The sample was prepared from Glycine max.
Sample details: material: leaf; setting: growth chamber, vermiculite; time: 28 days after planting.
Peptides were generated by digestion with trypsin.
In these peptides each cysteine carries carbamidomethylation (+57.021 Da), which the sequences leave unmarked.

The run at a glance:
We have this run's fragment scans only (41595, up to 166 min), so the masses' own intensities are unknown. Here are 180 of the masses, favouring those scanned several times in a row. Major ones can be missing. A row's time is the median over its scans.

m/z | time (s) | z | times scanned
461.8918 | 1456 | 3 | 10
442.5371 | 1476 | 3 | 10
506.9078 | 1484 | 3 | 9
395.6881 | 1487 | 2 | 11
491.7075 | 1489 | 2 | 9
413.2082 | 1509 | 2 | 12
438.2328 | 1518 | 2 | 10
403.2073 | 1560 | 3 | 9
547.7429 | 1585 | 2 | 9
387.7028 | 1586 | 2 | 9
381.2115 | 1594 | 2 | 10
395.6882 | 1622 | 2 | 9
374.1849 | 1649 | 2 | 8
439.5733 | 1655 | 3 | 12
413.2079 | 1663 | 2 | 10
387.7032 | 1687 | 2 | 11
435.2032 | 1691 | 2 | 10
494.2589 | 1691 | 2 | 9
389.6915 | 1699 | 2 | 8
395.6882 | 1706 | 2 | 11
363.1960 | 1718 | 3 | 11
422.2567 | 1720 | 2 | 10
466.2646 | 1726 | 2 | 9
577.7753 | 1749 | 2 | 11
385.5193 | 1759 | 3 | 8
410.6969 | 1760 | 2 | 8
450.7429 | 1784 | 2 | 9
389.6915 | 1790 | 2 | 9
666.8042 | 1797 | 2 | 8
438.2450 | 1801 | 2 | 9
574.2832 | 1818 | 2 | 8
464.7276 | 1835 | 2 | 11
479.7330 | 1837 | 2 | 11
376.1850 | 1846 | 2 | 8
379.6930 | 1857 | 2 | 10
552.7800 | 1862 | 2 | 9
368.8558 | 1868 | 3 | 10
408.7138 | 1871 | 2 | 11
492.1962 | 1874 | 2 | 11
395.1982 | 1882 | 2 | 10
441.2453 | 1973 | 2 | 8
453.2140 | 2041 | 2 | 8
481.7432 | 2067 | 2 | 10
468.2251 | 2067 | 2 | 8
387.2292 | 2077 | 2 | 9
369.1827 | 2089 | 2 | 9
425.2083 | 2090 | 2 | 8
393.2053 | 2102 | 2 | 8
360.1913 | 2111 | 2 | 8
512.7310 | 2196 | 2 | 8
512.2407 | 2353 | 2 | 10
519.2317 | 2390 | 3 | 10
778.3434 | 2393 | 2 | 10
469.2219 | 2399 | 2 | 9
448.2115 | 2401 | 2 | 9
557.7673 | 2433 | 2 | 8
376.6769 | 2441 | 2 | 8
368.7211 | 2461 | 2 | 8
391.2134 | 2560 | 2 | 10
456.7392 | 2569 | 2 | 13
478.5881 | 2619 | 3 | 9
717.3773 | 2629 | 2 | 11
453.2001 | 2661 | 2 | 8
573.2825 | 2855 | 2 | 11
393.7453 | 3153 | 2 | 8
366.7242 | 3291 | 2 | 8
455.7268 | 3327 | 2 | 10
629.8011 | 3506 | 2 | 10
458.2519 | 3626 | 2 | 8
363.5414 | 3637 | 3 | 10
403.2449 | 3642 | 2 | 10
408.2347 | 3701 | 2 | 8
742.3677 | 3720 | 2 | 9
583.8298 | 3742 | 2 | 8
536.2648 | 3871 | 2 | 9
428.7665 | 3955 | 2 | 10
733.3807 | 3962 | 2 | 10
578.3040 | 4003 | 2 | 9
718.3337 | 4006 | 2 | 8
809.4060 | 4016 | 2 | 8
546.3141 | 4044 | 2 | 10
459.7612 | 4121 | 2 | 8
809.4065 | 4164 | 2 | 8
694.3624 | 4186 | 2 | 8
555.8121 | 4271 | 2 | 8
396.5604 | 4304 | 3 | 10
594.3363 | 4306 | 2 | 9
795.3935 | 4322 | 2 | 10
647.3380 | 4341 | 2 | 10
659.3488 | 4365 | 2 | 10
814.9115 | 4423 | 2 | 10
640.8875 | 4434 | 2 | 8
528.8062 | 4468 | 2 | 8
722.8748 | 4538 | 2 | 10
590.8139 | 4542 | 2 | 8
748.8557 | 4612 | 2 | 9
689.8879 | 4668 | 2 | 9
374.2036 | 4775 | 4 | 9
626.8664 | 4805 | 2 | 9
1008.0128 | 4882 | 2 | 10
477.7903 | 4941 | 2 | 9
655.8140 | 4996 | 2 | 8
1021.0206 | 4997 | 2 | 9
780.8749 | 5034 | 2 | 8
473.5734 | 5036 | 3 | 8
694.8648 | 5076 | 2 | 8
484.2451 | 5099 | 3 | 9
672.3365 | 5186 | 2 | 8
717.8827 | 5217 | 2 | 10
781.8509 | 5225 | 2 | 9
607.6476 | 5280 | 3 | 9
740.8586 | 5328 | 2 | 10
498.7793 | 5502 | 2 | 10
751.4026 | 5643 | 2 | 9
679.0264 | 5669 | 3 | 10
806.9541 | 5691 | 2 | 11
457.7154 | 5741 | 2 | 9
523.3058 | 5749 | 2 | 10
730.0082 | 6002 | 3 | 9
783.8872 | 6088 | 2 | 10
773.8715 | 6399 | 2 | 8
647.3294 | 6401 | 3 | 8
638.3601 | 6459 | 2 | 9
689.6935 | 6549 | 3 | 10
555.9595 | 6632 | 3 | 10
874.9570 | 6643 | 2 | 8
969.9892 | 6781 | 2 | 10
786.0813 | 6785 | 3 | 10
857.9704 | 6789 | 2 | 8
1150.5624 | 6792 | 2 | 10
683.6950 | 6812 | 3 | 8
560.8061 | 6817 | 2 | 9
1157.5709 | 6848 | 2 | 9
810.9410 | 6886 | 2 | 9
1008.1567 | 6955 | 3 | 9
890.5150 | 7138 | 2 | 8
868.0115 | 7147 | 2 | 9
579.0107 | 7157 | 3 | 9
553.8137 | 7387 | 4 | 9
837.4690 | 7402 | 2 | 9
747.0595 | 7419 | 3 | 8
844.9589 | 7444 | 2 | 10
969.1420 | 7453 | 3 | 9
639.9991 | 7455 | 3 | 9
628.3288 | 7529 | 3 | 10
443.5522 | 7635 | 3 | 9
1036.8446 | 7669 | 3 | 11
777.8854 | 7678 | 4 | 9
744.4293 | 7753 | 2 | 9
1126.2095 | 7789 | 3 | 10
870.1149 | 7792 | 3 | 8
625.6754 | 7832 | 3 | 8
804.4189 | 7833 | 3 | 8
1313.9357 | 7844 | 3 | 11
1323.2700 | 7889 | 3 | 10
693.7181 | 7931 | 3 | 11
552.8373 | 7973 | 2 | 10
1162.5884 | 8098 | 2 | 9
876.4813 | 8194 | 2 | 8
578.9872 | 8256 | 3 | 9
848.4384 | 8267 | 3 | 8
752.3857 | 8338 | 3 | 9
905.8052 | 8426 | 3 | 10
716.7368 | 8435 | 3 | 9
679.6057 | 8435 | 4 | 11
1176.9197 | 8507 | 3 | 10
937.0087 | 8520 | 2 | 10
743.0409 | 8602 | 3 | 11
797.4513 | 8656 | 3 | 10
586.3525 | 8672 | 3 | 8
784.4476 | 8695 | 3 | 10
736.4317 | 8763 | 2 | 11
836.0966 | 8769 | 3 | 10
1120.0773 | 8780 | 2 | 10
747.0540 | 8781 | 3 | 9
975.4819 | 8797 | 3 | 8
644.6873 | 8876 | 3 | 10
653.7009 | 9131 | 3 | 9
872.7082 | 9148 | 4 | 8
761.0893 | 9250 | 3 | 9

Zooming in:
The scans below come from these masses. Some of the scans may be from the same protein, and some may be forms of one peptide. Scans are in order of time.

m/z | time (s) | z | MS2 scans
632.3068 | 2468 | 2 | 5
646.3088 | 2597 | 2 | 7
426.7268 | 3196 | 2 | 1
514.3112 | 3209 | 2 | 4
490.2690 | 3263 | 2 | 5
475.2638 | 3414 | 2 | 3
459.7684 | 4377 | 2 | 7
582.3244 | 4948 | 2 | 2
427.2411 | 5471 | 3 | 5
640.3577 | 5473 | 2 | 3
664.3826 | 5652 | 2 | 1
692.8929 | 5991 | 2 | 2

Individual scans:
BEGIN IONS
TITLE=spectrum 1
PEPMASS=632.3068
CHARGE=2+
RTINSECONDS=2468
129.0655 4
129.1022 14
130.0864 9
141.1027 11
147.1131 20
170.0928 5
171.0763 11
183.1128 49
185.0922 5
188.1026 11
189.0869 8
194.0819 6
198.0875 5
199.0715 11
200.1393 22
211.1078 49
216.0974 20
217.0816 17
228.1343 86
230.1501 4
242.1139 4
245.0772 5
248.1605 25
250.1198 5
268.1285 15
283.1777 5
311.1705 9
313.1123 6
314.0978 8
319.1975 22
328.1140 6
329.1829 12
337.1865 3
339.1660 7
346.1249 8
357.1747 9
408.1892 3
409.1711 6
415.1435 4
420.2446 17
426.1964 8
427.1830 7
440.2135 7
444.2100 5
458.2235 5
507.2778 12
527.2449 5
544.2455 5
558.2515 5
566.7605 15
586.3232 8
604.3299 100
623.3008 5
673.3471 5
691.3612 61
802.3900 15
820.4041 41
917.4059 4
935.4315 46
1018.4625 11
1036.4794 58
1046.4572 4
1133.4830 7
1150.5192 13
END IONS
Hits:
1. LNTDESPSTATK: firm
From: Thioredoxin domain-containing protein (LOC100811845, I1M393)
Labelled peaks: 147.1131 y1; 248.1605 y2; 319.1975 y3; 420.2446 y4; 507.2778 y5; 604.3299 y6; 691.3612 y7; 820.4041 y8; 935.4315 y9; 1036.4794 y10; 1150.5192 y11; 228.1343 b2; 329.1829 b3; 444.2100 b4; 129.1022 y1-H2O; 130.0864 y1-NH3; 230.1501 y2-H2O; 586.3232 y6-H2O; 673.3471 y7-H2O; 802.3900 y8-H2O; 1018.4625 y10-H2O; 566.7605 y11-H2O^2+; 211.1078 b2-NH3; 311.1705 b3-H2O; 426.1964 b4-H2O; 427.1830 b4-NH3; 200.1393 a2; 623.3008 precursor-H2O^2+; 171.0763 internal ST-H2O; 185.0922 internal SP; 188.1026 internal NT-CO; 189.0869 internal ST; 198.0875 internal NT-H2O; 199.0715 internal TD-H2O; 216.0974 internal NT; 217.0816 internal TD; 245.0772 internal DE; 328.1140 internal TDE-H2O; 346.1249 internal TDE; 357.1747 internal PSTA; 458.2235 internal PSTAT

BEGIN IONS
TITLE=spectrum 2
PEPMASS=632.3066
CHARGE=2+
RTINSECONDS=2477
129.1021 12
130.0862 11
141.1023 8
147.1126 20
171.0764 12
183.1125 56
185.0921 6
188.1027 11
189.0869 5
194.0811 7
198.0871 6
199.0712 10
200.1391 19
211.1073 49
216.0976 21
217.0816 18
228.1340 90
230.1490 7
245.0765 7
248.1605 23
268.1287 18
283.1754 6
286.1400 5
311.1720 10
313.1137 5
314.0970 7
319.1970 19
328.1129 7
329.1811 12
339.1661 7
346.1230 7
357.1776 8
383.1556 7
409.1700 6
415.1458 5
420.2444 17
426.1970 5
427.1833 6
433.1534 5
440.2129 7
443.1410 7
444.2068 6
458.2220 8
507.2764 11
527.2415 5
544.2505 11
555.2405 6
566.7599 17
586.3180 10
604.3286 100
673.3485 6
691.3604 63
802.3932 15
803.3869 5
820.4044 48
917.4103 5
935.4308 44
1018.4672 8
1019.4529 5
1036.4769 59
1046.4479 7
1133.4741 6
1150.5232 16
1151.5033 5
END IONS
The same precursor as scan 1 and at about the same time. The peaks in common include scan 1's y4, y5, y6, y7, y8, y9, y10 and y11.
Hits:
1. LNTDESPSTATK: firm
From: Thioredoxin domain-containing protein (LOC100811845, I1M393)
Labelled peaks: 147.1126 y1; 248.1605 y2; 319.1970 y3; 420.2444 y4; 507.2764 y5; 604.3286 y6; 691.3604 y7; 820.4044 y8; 935.4308 y9; 1036.4769 y10; 1150.5232 y11; 228.1340 b2; 329.1811 b3; 444.2068 b4; 129.1021 y1-H2O; 130.0862 y1-NH3; 230.1490 y2-H2O; 586.3180 y6-H2O; 673.3485 y7-H2O; 802.3932 y8-H2O; 1018.4672 y10-H2O; 1019.4529 y10-NH3; 566.7599 y11-H2O^2+; 211.1073 b2-NH3; 311.1720 b3-H2O; 426.1970 b4-H2O; 427.1833 b4-NH3; 555.2405 b5-H2O; 200.1391 a2; 171.0764 internal ST-H2O; 185.0921 internal SP; 188.1027 internal NT-CO; 189.0869 internal ST; 198.0871 internal NT-H2O; 199.0712 internal TD-H2O; 216.0976 internal NT; 217.0816 internal TD; 245.0765 internal DE; 268.1287 internal PST-H2O; 286.1400 internal PST; 328.1129 internal TDE-H2O; 346.1230 internal TDE; 357.1776 internal PSTA; 433.1534 internal TDES; 458.2220 internal PSTAT

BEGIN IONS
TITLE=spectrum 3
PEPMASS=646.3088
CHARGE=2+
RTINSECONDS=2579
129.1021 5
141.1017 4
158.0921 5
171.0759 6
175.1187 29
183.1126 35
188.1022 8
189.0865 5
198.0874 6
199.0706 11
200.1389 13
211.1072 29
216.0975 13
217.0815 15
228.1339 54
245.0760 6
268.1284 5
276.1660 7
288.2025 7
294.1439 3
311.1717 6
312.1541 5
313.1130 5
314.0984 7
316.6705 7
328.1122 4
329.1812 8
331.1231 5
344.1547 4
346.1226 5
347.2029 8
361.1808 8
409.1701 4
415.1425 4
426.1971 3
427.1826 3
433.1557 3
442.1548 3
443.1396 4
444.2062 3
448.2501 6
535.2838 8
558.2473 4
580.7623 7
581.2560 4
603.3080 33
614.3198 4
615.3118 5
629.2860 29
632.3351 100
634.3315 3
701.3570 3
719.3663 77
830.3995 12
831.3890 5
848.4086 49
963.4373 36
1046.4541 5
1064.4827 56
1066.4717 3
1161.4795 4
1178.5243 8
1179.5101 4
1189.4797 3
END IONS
Hits:
1. LNTDESPSTATR: firm
From: a variant or close relative of Thioredoxin domain-containing protein (LOC100811845, I1M393)
Labelled peaks: 175.1187 y1; 276.1660 y2; 347.2029 y3; 448.2501 y4; 535.2838 y5; 632.3351 y6; 316.6705 y6^2+; 719.3663 y7; 848.4086 y8; 963.4373 y9; 1064.4827 y10; 1178.5243 y11; 228.1339 b2; 329.1812 b3; 444.2062 b4; 158.0921 y1-NH3; 614.3198 y6-H2O; 615.3118 y6-NH3; 701.3570 y7-H2O; 830.3995 y8-H2O; 831.3890 y8-NH3; 580.7623 y11-H2O^2+; 581.2560 y11-NH3^2+; 211.1072 b2-NH3; 311.1717 b3-H2O; 312.1541 b3-NH3; 426.1971 b4-H2O; 427.1826 b4-NH3; 200.1389 a2; 171.0759 internal ST-H2O; 188.1022 internal NT-CO; 189.0865 internal ST; 198.0874 internal NT-H2O; 199.0706 internal TD-H2O; 216.0975 internal NT; 217.0815 internal TD; 245.0760 internal DE; 313.1130 internal NTD-H2O; 328.1122 internal TDE-H2O; 331.1231 internal NTD; 346.1226 internal TDE; 433.1557 internal TDES

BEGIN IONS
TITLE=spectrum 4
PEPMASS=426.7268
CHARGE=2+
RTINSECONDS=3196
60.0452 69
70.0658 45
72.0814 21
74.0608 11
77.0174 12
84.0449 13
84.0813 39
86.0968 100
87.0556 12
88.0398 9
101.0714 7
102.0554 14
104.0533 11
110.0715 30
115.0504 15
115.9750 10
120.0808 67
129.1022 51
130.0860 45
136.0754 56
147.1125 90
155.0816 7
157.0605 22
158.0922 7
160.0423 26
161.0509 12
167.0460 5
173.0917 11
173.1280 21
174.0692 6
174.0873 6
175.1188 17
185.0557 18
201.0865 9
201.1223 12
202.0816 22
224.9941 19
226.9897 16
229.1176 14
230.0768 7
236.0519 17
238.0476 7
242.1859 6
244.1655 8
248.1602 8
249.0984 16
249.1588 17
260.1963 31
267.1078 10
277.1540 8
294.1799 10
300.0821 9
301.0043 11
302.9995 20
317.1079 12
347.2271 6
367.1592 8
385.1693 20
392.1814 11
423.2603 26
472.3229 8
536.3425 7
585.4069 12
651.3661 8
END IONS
Hits:
1. SNDIYLK: firm
From: Large ribosomal subunit protein uL15/eL18 domain-containing protein (GLYMA_03G215300, I1JQM9)
Labelled peaks: 147.1125 y1; 260.1963 y2; 423.2603 y3; 536.3425 y4; 651.3661 y5; 202.0816 b2; 317.1079 b3; 129.1022 y1-H2O; 130.0860 y1-NH3; 242.1859 y2-H2O; 185.0557 b2-NH3; 300.0821 b3-NH3; 60.0452 a1; 174.0873 a2; 392.1814 internal DIY; 84.0813 immonium K-NH3; 86.0968 immonium L/I; 87.0556 immonium N; 88.0398 immonium D; 136.0754 immonium Y

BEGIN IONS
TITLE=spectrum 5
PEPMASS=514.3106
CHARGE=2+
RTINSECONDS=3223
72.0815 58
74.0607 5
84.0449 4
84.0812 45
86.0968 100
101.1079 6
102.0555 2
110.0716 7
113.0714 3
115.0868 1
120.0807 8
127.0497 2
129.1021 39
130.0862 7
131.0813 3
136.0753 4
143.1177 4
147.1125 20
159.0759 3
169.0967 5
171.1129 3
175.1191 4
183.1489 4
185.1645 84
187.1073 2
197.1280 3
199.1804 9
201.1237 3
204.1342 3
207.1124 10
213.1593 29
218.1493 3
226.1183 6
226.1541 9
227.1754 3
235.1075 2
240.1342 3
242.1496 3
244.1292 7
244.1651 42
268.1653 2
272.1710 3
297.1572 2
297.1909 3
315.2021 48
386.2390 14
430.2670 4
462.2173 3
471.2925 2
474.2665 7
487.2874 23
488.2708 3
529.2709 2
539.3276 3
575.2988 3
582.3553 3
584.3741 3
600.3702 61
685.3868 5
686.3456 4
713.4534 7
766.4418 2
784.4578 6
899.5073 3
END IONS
Hits:
1. KDTVIGAVPK: firm
From: Thioredoxin domain-containing protein (LOC100811845, I1M393)
Labelled peaks: 147.1125 y1; 244.1651 y2; 471.2925 y5; 584.3741 y6; 244.1292 b2; 685.3868 b7; 784.4578 b8; 129.1021 y1-H2O; 130.0862 y1-NH3; 226.1541 y2-H2O; 226.1183 b2-H2O; 766.4418 b8-H2O; 101.1079 a1; 242.1496 internal IGA; 268.1653 internal AVP; 72.0815 immonium V; 74.0607 immonium T; 84.0812 immonium K-NH3; 86.0968 immonium L/I

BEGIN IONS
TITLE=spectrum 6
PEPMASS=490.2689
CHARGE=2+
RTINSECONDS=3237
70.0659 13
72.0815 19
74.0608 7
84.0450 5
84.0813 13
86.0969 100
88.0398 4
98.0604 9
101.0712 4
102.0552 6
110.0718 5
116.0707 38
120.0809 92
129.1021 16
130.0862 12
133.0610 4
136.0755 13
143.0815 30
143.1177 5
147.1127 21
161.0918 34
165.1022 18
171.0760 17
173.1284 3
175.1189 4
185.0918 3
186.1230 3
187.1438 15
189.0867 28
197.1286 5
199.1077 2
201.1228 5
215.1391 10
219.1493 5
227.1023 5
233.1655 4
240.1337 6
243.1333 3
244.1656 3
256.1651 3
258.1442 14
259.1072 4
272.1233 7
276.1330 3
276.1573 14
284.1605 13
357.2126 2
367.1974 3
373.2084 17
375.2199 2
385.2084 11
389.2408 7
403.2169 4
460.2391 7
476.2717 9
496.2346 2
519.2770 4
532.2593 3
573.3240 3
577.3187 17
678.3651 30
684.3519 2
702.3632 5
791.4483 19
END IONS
Hits:
1. STLTTSIEK: firm
From: a variant or close relative of Thioredoxin domain-containing protein (LOC100811845, I1M393)
Labelled peaks: 147.1127 y1; 276.1573 y2; 389.2408 y3; 476.2717 y4; 577.3187 y5; 678.3651 y6; 791.4483 y7; 189.0867 b2; 403.2169 b4; 129.1021 y1-H2O; 130.0862 y1-NH3; 258.1442 y2-H2O; 171.0760 b2-H2O; 284.1605 b3-H2O; 385.2084 b4-H2O; 161.0918 a2; 173.1284 internal SI-CO; 187.1438 internal TL-CO; 197.1286 internal TL-H2O; 201.1228 internal SI; 215.1391 internal TL; 243.1333 internal IE; 74.0608 immonium T; 84.0450 immonium E-H2O; 84.0813 immonium K-NH3; 86.0969 immonium L/I; 102.0552 immonium E

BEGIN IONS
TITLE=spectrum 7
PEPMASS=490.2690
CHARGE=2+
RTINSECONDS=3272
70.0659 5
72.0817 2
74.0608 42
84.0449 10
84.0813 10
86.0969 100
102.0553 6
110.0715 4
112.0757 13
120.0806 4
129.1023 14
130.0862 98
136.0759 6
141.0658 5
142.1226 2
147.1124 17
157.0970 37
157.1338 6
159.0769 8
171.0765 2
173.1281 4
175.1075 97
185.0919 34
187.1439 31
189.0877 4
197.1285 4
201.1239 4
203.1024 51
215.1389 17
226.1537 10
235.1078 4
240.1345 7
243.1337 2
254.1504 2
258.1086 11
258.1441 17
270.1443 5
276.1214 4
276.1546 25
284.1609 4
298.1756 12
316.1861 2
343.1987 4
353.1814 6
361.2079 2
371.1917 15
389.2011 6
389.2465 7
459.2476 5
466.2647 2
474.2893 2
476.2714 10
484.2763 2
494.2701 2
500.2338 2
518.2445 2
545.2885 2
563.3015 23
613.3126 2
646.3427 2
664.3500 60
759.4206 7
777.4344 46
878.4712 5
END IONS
Hits:
1. TTLTSSIEK: firm
From: Thioredoxin domain-containing protein (LOC100811845, I1M393)
Labelled peaks: 147.1124 y1; 276.1546 y2; 476.2714 y4; 563.3015 y5; 664.3500 y6; 777.4344 y7; 203.1024 b2; 316.1861 b3; 129.1023 y1-H2O; 130.0862 y1-NH3; 258.1441 y2-H2O; 459.2476 y4-NH3; 545.2885 y5-H2O; 646.3427 y6-H2O; 759.4206 y7-H2O; 185.0919 b2-H2O; 298.1756 b3-H2O; 74.0608 a1; 175.1075 a2; 171.0765 internal TS-H2O; 173.1281 internal SI-CO; 187.1439 internal TL-CO; 189.0877 internal TS; 197.1285 internal TL-H2O; 201.1239 internal SI; 215.1389 internal TL; 243.1337 internal IE; 389.2011 internal LTSS; 84.0449 immonium E-H2O; 84.0813 immonium K-NH3; 86.0969 immonium L/I; 102.0553 immonium E

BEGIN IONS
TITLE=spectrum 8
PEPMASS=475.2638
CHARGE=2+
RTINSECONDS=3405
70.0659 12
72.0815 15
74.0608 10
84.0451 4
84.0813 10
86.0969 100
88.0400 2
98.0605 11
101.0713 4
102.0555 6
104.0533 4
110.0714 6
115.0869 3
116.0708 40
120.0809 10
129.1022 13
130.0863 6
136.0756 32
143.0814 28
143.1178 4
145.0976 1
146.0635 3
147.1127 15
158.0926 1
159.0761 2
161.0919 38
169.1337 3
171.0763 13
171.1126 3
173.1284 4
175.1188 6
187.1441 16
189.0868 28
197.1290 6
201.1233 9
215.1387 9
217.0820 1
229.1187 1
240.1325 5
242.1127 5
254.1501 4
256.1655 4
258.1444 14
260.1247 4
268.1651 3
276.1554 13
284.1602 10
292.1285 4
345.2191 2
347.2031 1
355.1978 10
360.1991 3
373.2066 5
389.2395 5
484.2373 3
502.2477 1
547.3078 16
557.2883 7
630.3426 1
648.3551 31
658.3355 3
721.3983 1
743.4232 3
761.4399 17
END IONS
Hits:
1. STLTASIEK: firm
From: a variant or close relative of Thioredoxin domain-containing protein (LOC100811845, I1M393)
Labelled peaks: 147.1127 y1; 276.1554 y2; 389.2395 y3; 547.3078 y5; 648.3551 y6; 761.4399 y7; 189.0868 b2; 129.1022 y1-H2O; 130.0863 y1-NH3; 258.1444 y2-H2O; 630.3426 y6-H2O; 743.4232 y7-H2O; 171.0763 b2-H2O; 284.1602 b3-H2O; 161.0919 a2; 159.0761 internal AS; 173.1284 internal SI-CO; 187.1441 internal TL-CO; 197.1290 internal TL-H2O; 201.1233 internal SI; 215.1387 internal TL; 242.1127 internal TAS-H2O; 260.1247 internal TAS; 373.2066 internal LTAS; 74.0608 immonium T; 84.0451 immonium E-H2O; 84.0813 immonium K-NH3; 86.0969 immonium L/I; 102.0555 immonium E

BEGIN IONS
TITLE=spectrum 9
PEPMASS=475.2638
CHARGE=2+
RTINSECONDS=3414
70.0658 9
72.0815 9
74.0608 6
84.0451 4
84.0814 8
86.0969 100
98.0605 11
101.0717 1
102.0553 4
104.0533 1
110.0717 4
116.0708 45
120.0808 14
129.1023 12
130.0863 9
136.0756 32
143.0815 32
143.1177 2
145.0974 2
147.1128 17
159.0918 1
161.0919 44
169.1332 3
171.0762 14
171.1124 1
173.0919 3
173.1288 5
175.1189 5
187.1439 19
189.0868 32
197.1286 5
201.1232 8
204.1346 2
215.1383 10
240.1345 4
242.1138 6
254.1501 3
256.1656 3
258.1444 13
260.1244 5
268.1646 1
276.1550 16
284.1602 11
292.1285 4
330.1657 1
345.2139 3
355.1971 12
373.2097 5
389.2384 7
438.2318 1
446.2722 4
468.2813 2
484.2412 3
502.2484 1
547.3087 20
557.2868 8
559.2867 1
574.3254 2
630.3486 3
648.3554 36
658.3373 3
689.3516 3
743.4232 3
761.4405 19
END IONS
Same precursor as scan 8 and at about the same time. The peaks in common include scan 8's b2, y1, y2, y3, y5, y6 and y7.
Hits:
1. STLTASIEK: firm
From: a variant or close relative of Thioredoxin domain-containing protein (LOC100811845, I1M393)
Labelled peaks: 147.1128 y1; 276.1550 y2; 389.2384 y3; 547.3087 y5; 648.3554 y6; 761.4405 y7; 189.0868 b2; 129.1023 y1-H2O; 130.0863 y1-NH3; 258.1444 y2-H2O; 630.3486 y6-H2O; 743.4232 y7-H2O; 171.0762 b2-H2O; 284.1602 b3-H2O; 161.0919 a2; 145.0974 internal TA-CO; 173.0919 internal TA; 173.1288 internal SI-CO; 187.1439 internal TL-CO; 197.1286 internal TL-H2O; 201.1232 internal SI; 215.1383 internal TL; 242.1138 internal TAS-H2O; 260.1244 internal TAS; 330.1657 internal SIE; 373.2097 internal LTAS; 74.0608 immonium T; 84.0451 immonium E-H2O; 84.0814 immonium K-NH3; 86.0969 immonium L/I; 102.0553 immonium E

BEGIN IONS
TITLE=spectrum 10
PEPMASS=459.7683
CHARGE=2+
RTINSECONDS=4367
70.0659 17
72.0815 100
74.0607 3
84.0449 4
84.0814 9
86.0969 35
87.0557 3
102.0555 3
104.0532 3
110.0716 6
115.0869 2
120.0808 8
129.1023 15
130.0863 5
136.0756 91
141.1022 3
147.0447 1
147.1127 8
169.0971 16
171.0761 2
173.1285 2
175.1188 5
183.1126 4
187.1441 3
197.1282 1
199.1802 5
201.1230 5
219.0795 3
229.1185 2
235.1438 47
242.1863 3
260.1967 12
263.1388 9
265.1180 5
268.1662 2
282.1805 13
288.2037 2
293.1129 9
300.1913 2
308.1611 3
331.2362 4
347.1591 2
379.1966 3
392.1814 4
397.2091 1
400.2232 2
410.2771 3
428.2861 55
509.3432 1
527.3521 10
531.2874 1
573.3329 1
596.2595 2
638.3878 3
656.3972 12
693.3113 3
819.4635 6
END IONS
Hits:
1. VYEVPALK: firm
From: Large ribosomal subunit protein uL15/eL18 domain-containing protein (GLYMA_03G215300, I1JQM9)
Labelled peaks: 147.1127 y1; 260.1967 y2; 331.2362 y3; 428.2861 y4; 527.3521 y5; 656.3972 y6; 819.4635 y7; 263.1388 b2; 392.1814 b3; 129.1023 y1-H2O; 130.0863 y1-NH3; 242.1863 y2-H2O; 410.2771 y4-H2O; 638.3878 y6-H2O; 235.1438 a2; 141.1022 internal PA-CO; 169.0971 internal PA; 197.1282 internal VP; 201.1230 internal EV-CO; 229.1185 internal EV; 265.1180 internal YE-CO; 268.1662 internal VPA; 282.1805 internal PAL; 293.1129 internal YE; 397.2091 internal EVPA; 70.0659 immonium P; 72.0815 immonium V; 84.0449 immonium E-H2O; 84.0814 immonium K-NH3; 86.0969 immonium L/I; 102.0555 immonium E; 136.0756 immonium Y

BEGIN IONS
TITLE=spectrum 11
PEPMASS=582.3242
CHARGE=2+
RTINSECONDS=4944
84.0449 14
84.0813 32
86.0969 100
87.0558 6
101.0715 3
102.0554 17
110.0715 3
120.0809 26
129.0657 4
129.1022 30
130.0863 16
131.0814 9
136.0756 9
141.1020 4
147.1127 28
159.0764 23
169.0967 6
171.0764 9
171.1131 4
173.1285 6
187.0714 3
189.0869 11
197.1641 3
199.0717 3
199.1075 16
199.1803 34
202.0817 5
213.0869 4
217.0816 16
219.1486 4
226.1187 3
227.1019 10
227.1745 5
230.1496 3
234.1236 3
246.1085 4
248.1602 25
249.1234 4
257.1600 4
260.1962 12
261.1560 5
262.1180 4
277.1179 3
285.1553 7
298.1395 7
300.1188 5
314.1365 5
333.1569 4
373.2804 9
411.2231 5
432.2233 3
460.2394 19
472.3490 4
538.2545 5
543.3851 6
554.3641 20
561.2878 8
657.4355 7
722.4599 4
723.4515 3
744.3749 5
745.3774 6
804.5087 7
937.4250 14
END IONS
Hits:
1. TGSNFNAVILK: firm
From: Large ribosomal subunit protein uL15/eL18 domain-containing protein (GLYMA_03G215300, I1JQM9)
Labelled peaks: 147.1127 y1; 260.1962 y2; 373.2804 y3; 472.3490 y4; 543.3851 y5; 657.4355 y6; 159.0764 b2; 246.1085 b3; 129.1022 y1-H2O; 130.0863 y1-NH3; 131.0814 a2; 285.1553 internal NAV; 333.1569 internal FNA; 432.2233 internal FNAV; 84.0813 immonium K-NH3; 86.0969 immonium L/I; 87.0558 immonium N; 120.0809 immonium F
Further peaks fit a co-eluting peptide: KQLALPAESELTPDTK [z=3] - 248.1602 y2; 257.1600 b2; 460.2394 y4; 554.3641 b5; 561.2878 y5; 722.4599 b7

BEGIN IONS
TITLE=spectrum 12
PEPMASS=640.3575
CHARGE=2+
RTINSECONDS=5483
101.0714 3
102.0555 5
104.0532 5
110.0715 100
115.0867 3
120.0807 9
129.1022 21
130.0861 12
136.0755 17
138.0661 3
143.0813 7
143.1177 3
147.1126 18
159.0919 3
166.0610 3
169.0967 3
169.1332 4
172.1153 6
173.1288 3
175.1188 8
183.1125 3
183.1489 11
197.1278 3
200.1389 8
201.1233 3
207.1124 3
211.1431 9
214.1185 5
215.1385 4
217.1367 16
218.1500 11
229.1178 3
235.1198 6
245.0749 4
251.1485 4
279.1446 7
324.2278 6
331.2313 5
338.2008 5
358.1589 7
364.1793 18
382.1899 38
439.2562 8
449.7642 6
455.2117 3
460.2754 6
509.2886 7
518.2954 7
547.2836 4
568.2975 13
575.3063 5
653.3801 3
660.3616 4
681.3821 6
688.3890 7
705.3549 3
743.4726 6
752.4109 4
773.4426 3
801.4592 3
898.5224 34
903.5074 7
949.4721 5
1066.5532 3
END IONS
Hits:
1. MIHPIIDELAK: firm
From: Thioredoxin domain-containing protein (LOC100811845, I1M393)
Labelled peaks: 147.1126 y1; 218.1500 y2; 331.2313 y3; 460.2754 y4; 575.3063 y5; 688.3890 y6; 801.4592 y7; 898.5224 y8; 449.7642 y8^2+; 518.2954 y9^2+; 382.1899 b3; 949.4721 b8; 129.1022 y1-H2O; 130.0861 y1-NH3; 200.1389 y2-H2O; 201.1233 y2-NH3; 279.1446 y5-H2O^2+; 509.2886 y9-H2O^2+; 364.1793 b3-H2O; 217.1367 a2; 183.1489 internal PI-CO; 211.1431 internal PI; 229.1178 internal ID; 235.1198 internal HP; 245.0749 internal DE; 251.1485 internal IH; 324.2278 internal PII; 358.1589 internal IDE; 439.2562 internal PIID; 568.2975 internal PIIDE; 681.3821 internal PIIDEL; 102.0555 immonium E; 104.0532 immonium M; 110.0715 immonium H

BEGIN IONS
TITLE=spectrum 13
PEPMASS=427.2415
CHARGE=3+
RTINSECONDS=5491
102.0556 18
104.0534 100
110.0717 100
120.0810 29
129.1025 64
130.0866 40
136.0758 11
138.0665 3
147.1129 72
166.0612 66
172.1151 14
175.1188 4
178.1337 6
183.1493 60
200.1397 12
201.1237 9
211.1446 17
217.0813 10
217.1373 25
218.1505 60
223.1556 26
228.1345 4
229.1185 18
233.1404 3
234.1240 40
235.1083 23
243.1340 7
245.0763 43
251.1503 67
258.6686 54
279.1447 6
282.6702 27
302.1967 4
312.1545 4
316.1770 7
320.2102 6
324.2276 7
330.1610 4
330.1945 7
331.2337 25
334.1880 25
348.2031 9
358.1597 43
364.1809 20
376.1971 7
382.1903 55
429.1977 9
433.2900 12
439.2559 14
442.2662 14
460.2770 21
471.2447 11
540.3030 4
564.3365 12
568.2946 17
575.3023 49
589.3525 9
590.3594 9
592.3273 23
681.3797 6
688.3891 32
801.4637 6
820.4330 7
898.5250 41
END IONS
Same neutral mass as scan 12, in a different charge state and at about the same time. Recurring here: scan 12's y1, y2, y3, y4, y5, y6, y7 and y8.
Hits:
1. MIHPIIDELAK: firm
From: Thioredoxin domain-containing protein (LOC100811845, I1M393)
Labelled peaks: 147.1129 y1; 218.1505 y2; 331.2337 y3; 460.2770 y4; 575.3023 y5; 688.3891 y6; 801.4637 y7; 898.5250 y8; 382.1903 b3; 592.3273 b5; 820.4330 b7; 129.1025 y1-H2O; 130.0866 y1-NH3; 200.1397 y2-H2O; 201.1237 y2-NH3; 442.2662 y4-H2O; 364.1809 b3-H2O; 217.1373 a2; 564.3365 a5; 183.1493 internal PI-CO; 211.1446 internal PI; 217.0813 internal DE-CO; 223.1556 internal IH-CO; 229.1185 internal ID; 243.1340 internal EL; 245.0763 internal DE; 251.1503 internal IH; 324.2276 internal PII; 348.2031 internal IHP; 358.1597 internal IDE; 429.1977 internal DELA; 439.2559 internal PIID; 471.2447 internal IIDE; 568.2946 internal PIIDE; 681.3797 internal PIIDEL; 102.0556 immonium E; 104.0534 immonium M; 110.0717 immonium H

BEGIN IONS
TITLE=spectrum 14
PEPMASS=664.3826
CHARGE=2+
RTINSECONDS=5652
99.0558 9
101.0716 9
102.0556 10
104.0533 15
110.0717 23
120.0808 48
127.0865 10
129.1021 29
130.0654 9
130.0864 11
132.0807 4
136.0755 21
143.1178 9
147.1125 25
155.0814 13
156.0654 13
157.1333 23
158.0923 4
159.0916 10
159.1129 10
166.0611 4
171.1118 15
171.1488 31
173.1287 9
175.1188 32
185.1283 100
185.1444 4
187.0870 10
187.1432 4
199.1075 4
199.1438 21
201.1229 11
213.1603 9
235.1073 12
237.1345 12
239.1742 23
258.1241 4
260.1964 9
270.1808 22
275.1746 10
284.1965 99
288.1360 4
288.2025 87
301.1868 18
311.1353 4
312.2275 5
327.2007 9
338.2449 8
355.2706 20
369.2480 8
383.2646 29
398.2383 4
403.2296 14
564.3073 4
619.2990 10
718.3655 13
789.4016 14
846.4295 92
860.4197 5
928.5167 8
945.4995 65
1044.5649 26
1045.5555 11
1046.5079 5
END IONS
Hits:
1. IAVVVGAVTDDIR: firm
From: Large ribosomal subunit protein uL15/eL18 domain-containing protein (GLYMA_03G215300, I1JQM9)
Labelled peaks: 175.1188 y1; 288.2025 y2; 403.2296 y3; 619.2990 y5; 718.3655 y6; 789.4016 y7; 846.4295 y8; 945.4995 y9; 1044.5649 y10; 185.1283 b2; 284.1965 b3; 383.2646 b4; 158.0923 y1-NH3; 157.1333 a2; 355.2706 a4; 143.1178 internal AV-CO; 171.1118 internal AV; 171.1488 internal VV-CO; 173.1287 internal VT-CO; 199.1438 internal VV; 201.1229 internal VT; 270.1808 internal AVV; 327.2007 internal VVGA; 369.2480 internal AVVV

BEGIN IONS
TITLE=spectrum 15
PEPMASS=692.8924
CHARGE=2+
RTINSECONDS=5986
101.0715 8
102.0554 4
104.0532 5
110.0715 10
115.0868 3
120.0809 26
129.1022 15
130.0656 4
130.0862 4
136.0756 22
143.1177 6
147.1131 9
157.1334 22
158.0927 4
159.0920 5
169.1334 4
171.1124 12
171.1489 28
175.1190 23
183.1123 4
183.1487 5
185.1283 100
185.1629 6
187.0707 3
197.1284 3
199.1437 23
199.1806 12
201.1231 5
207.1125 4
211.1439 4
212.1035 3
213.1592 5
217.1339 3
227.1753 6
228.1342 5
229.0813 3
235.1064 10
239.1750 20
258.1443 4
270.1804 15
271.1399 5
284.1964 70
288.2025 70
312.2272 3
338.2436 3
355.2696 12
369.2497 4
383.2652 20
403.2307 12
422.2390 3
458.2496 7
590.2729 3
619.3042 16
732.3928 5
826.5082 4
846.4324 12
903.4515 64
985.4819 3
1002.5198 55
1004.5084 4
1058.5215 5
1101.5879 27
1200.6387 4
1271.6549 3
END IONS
Hits:
1. IAVVVGNITDDIR: firm
From: a variant or close relative of Large ribosomal subunit protein uL15/eL18 domain-containing protein (GLYMA_03G215300, I1JQM9)
Labelled peaks: 175.1190 y1; 288.2025 y2; 403.2307 y3; 619.3042 y5; 732.3928 y6; 846.4324 y7; 903.4515 y8; 1002.5198 y9; 1101.5879 y10; 185.1283 b2; 284.1964 b3; 383.2652 b4; 158.0927 y1-NH3; 157.1334 a2; 355.2696 a4; 143.1177 internal AV-CO; 171.1124 internal AV; 171.1489 internal VV-CO; 199.1437 internal VV; 228.1342 internal NI; 270.1804 internal AVV; 271.1399 internal VGN; 369.2497 internal AVVV

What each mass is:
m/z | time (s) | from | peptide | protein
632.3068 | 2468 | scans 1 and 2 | LNTDESPSTATK | Thioredoxin domain-containing protein (I1M393)
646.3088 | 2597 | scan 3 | LNTDESPSTATR | a variant or close relative of Thioredoxin domain-containing protein (I1M393)
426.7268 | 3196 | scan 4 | SNDIYLK | Large ribosomal subunit protein uL15/eL18 domain-containing protein (I1JQM9)
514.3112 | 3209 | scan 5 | KDTVIGAVPK | Thioredoxin domain-containing protein (I1M393)
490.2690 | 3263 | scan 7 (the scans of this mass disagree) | TTLTSSIEK | Thioredoxin domain-containing protein (I1M393)
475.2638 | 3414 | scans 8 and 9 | STLTASIEK | a variant or close relative of Thioredoxin domain-containing protein (I1M393)
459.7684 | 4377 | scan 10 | VYEVPALK | Large ribosomal subunit protein uL15/eL18 domain-containing protein (I1JQM9)
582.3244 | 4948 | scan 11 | TGSNFNAVILK | Large ribosomal subunit protein uL15/eL18 domain-containing protein (I1JQM9)
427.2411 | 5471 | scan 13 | MIHPIIDELAK | Thioredoxin domain-containing protein (I1M393)
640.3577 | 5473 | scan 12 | MIHPIIDELAK | Thioredoxin domain-containing protein (I1M393)
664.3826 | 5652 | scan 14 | IAVVVGAVTDDIR | Large ribosomal subunit protein uL15/eL18 domain-containing protein (I1JQM9)
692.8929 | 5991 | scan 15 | IAVVVGNITDDIR | a variant or close relative of Large ribosomal subunit protein uL15/eL18 domain-containing protein (I1JQM9)

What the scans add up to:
- Scans 1, 2, 3, 5, 6, 7, 8, 9, 12 and 13: 7 peptides of Thioredoxin domain-containing protein (LOC100811845, I1M393) or of its close relatives.
- Scans 4, 10, 11, 14 and 15: 5 peptides of Large ribosomal subunit protein uL15/eL18 domain-containing protein (GLYMA_03G215300, I1JQM9) or of its close relatives.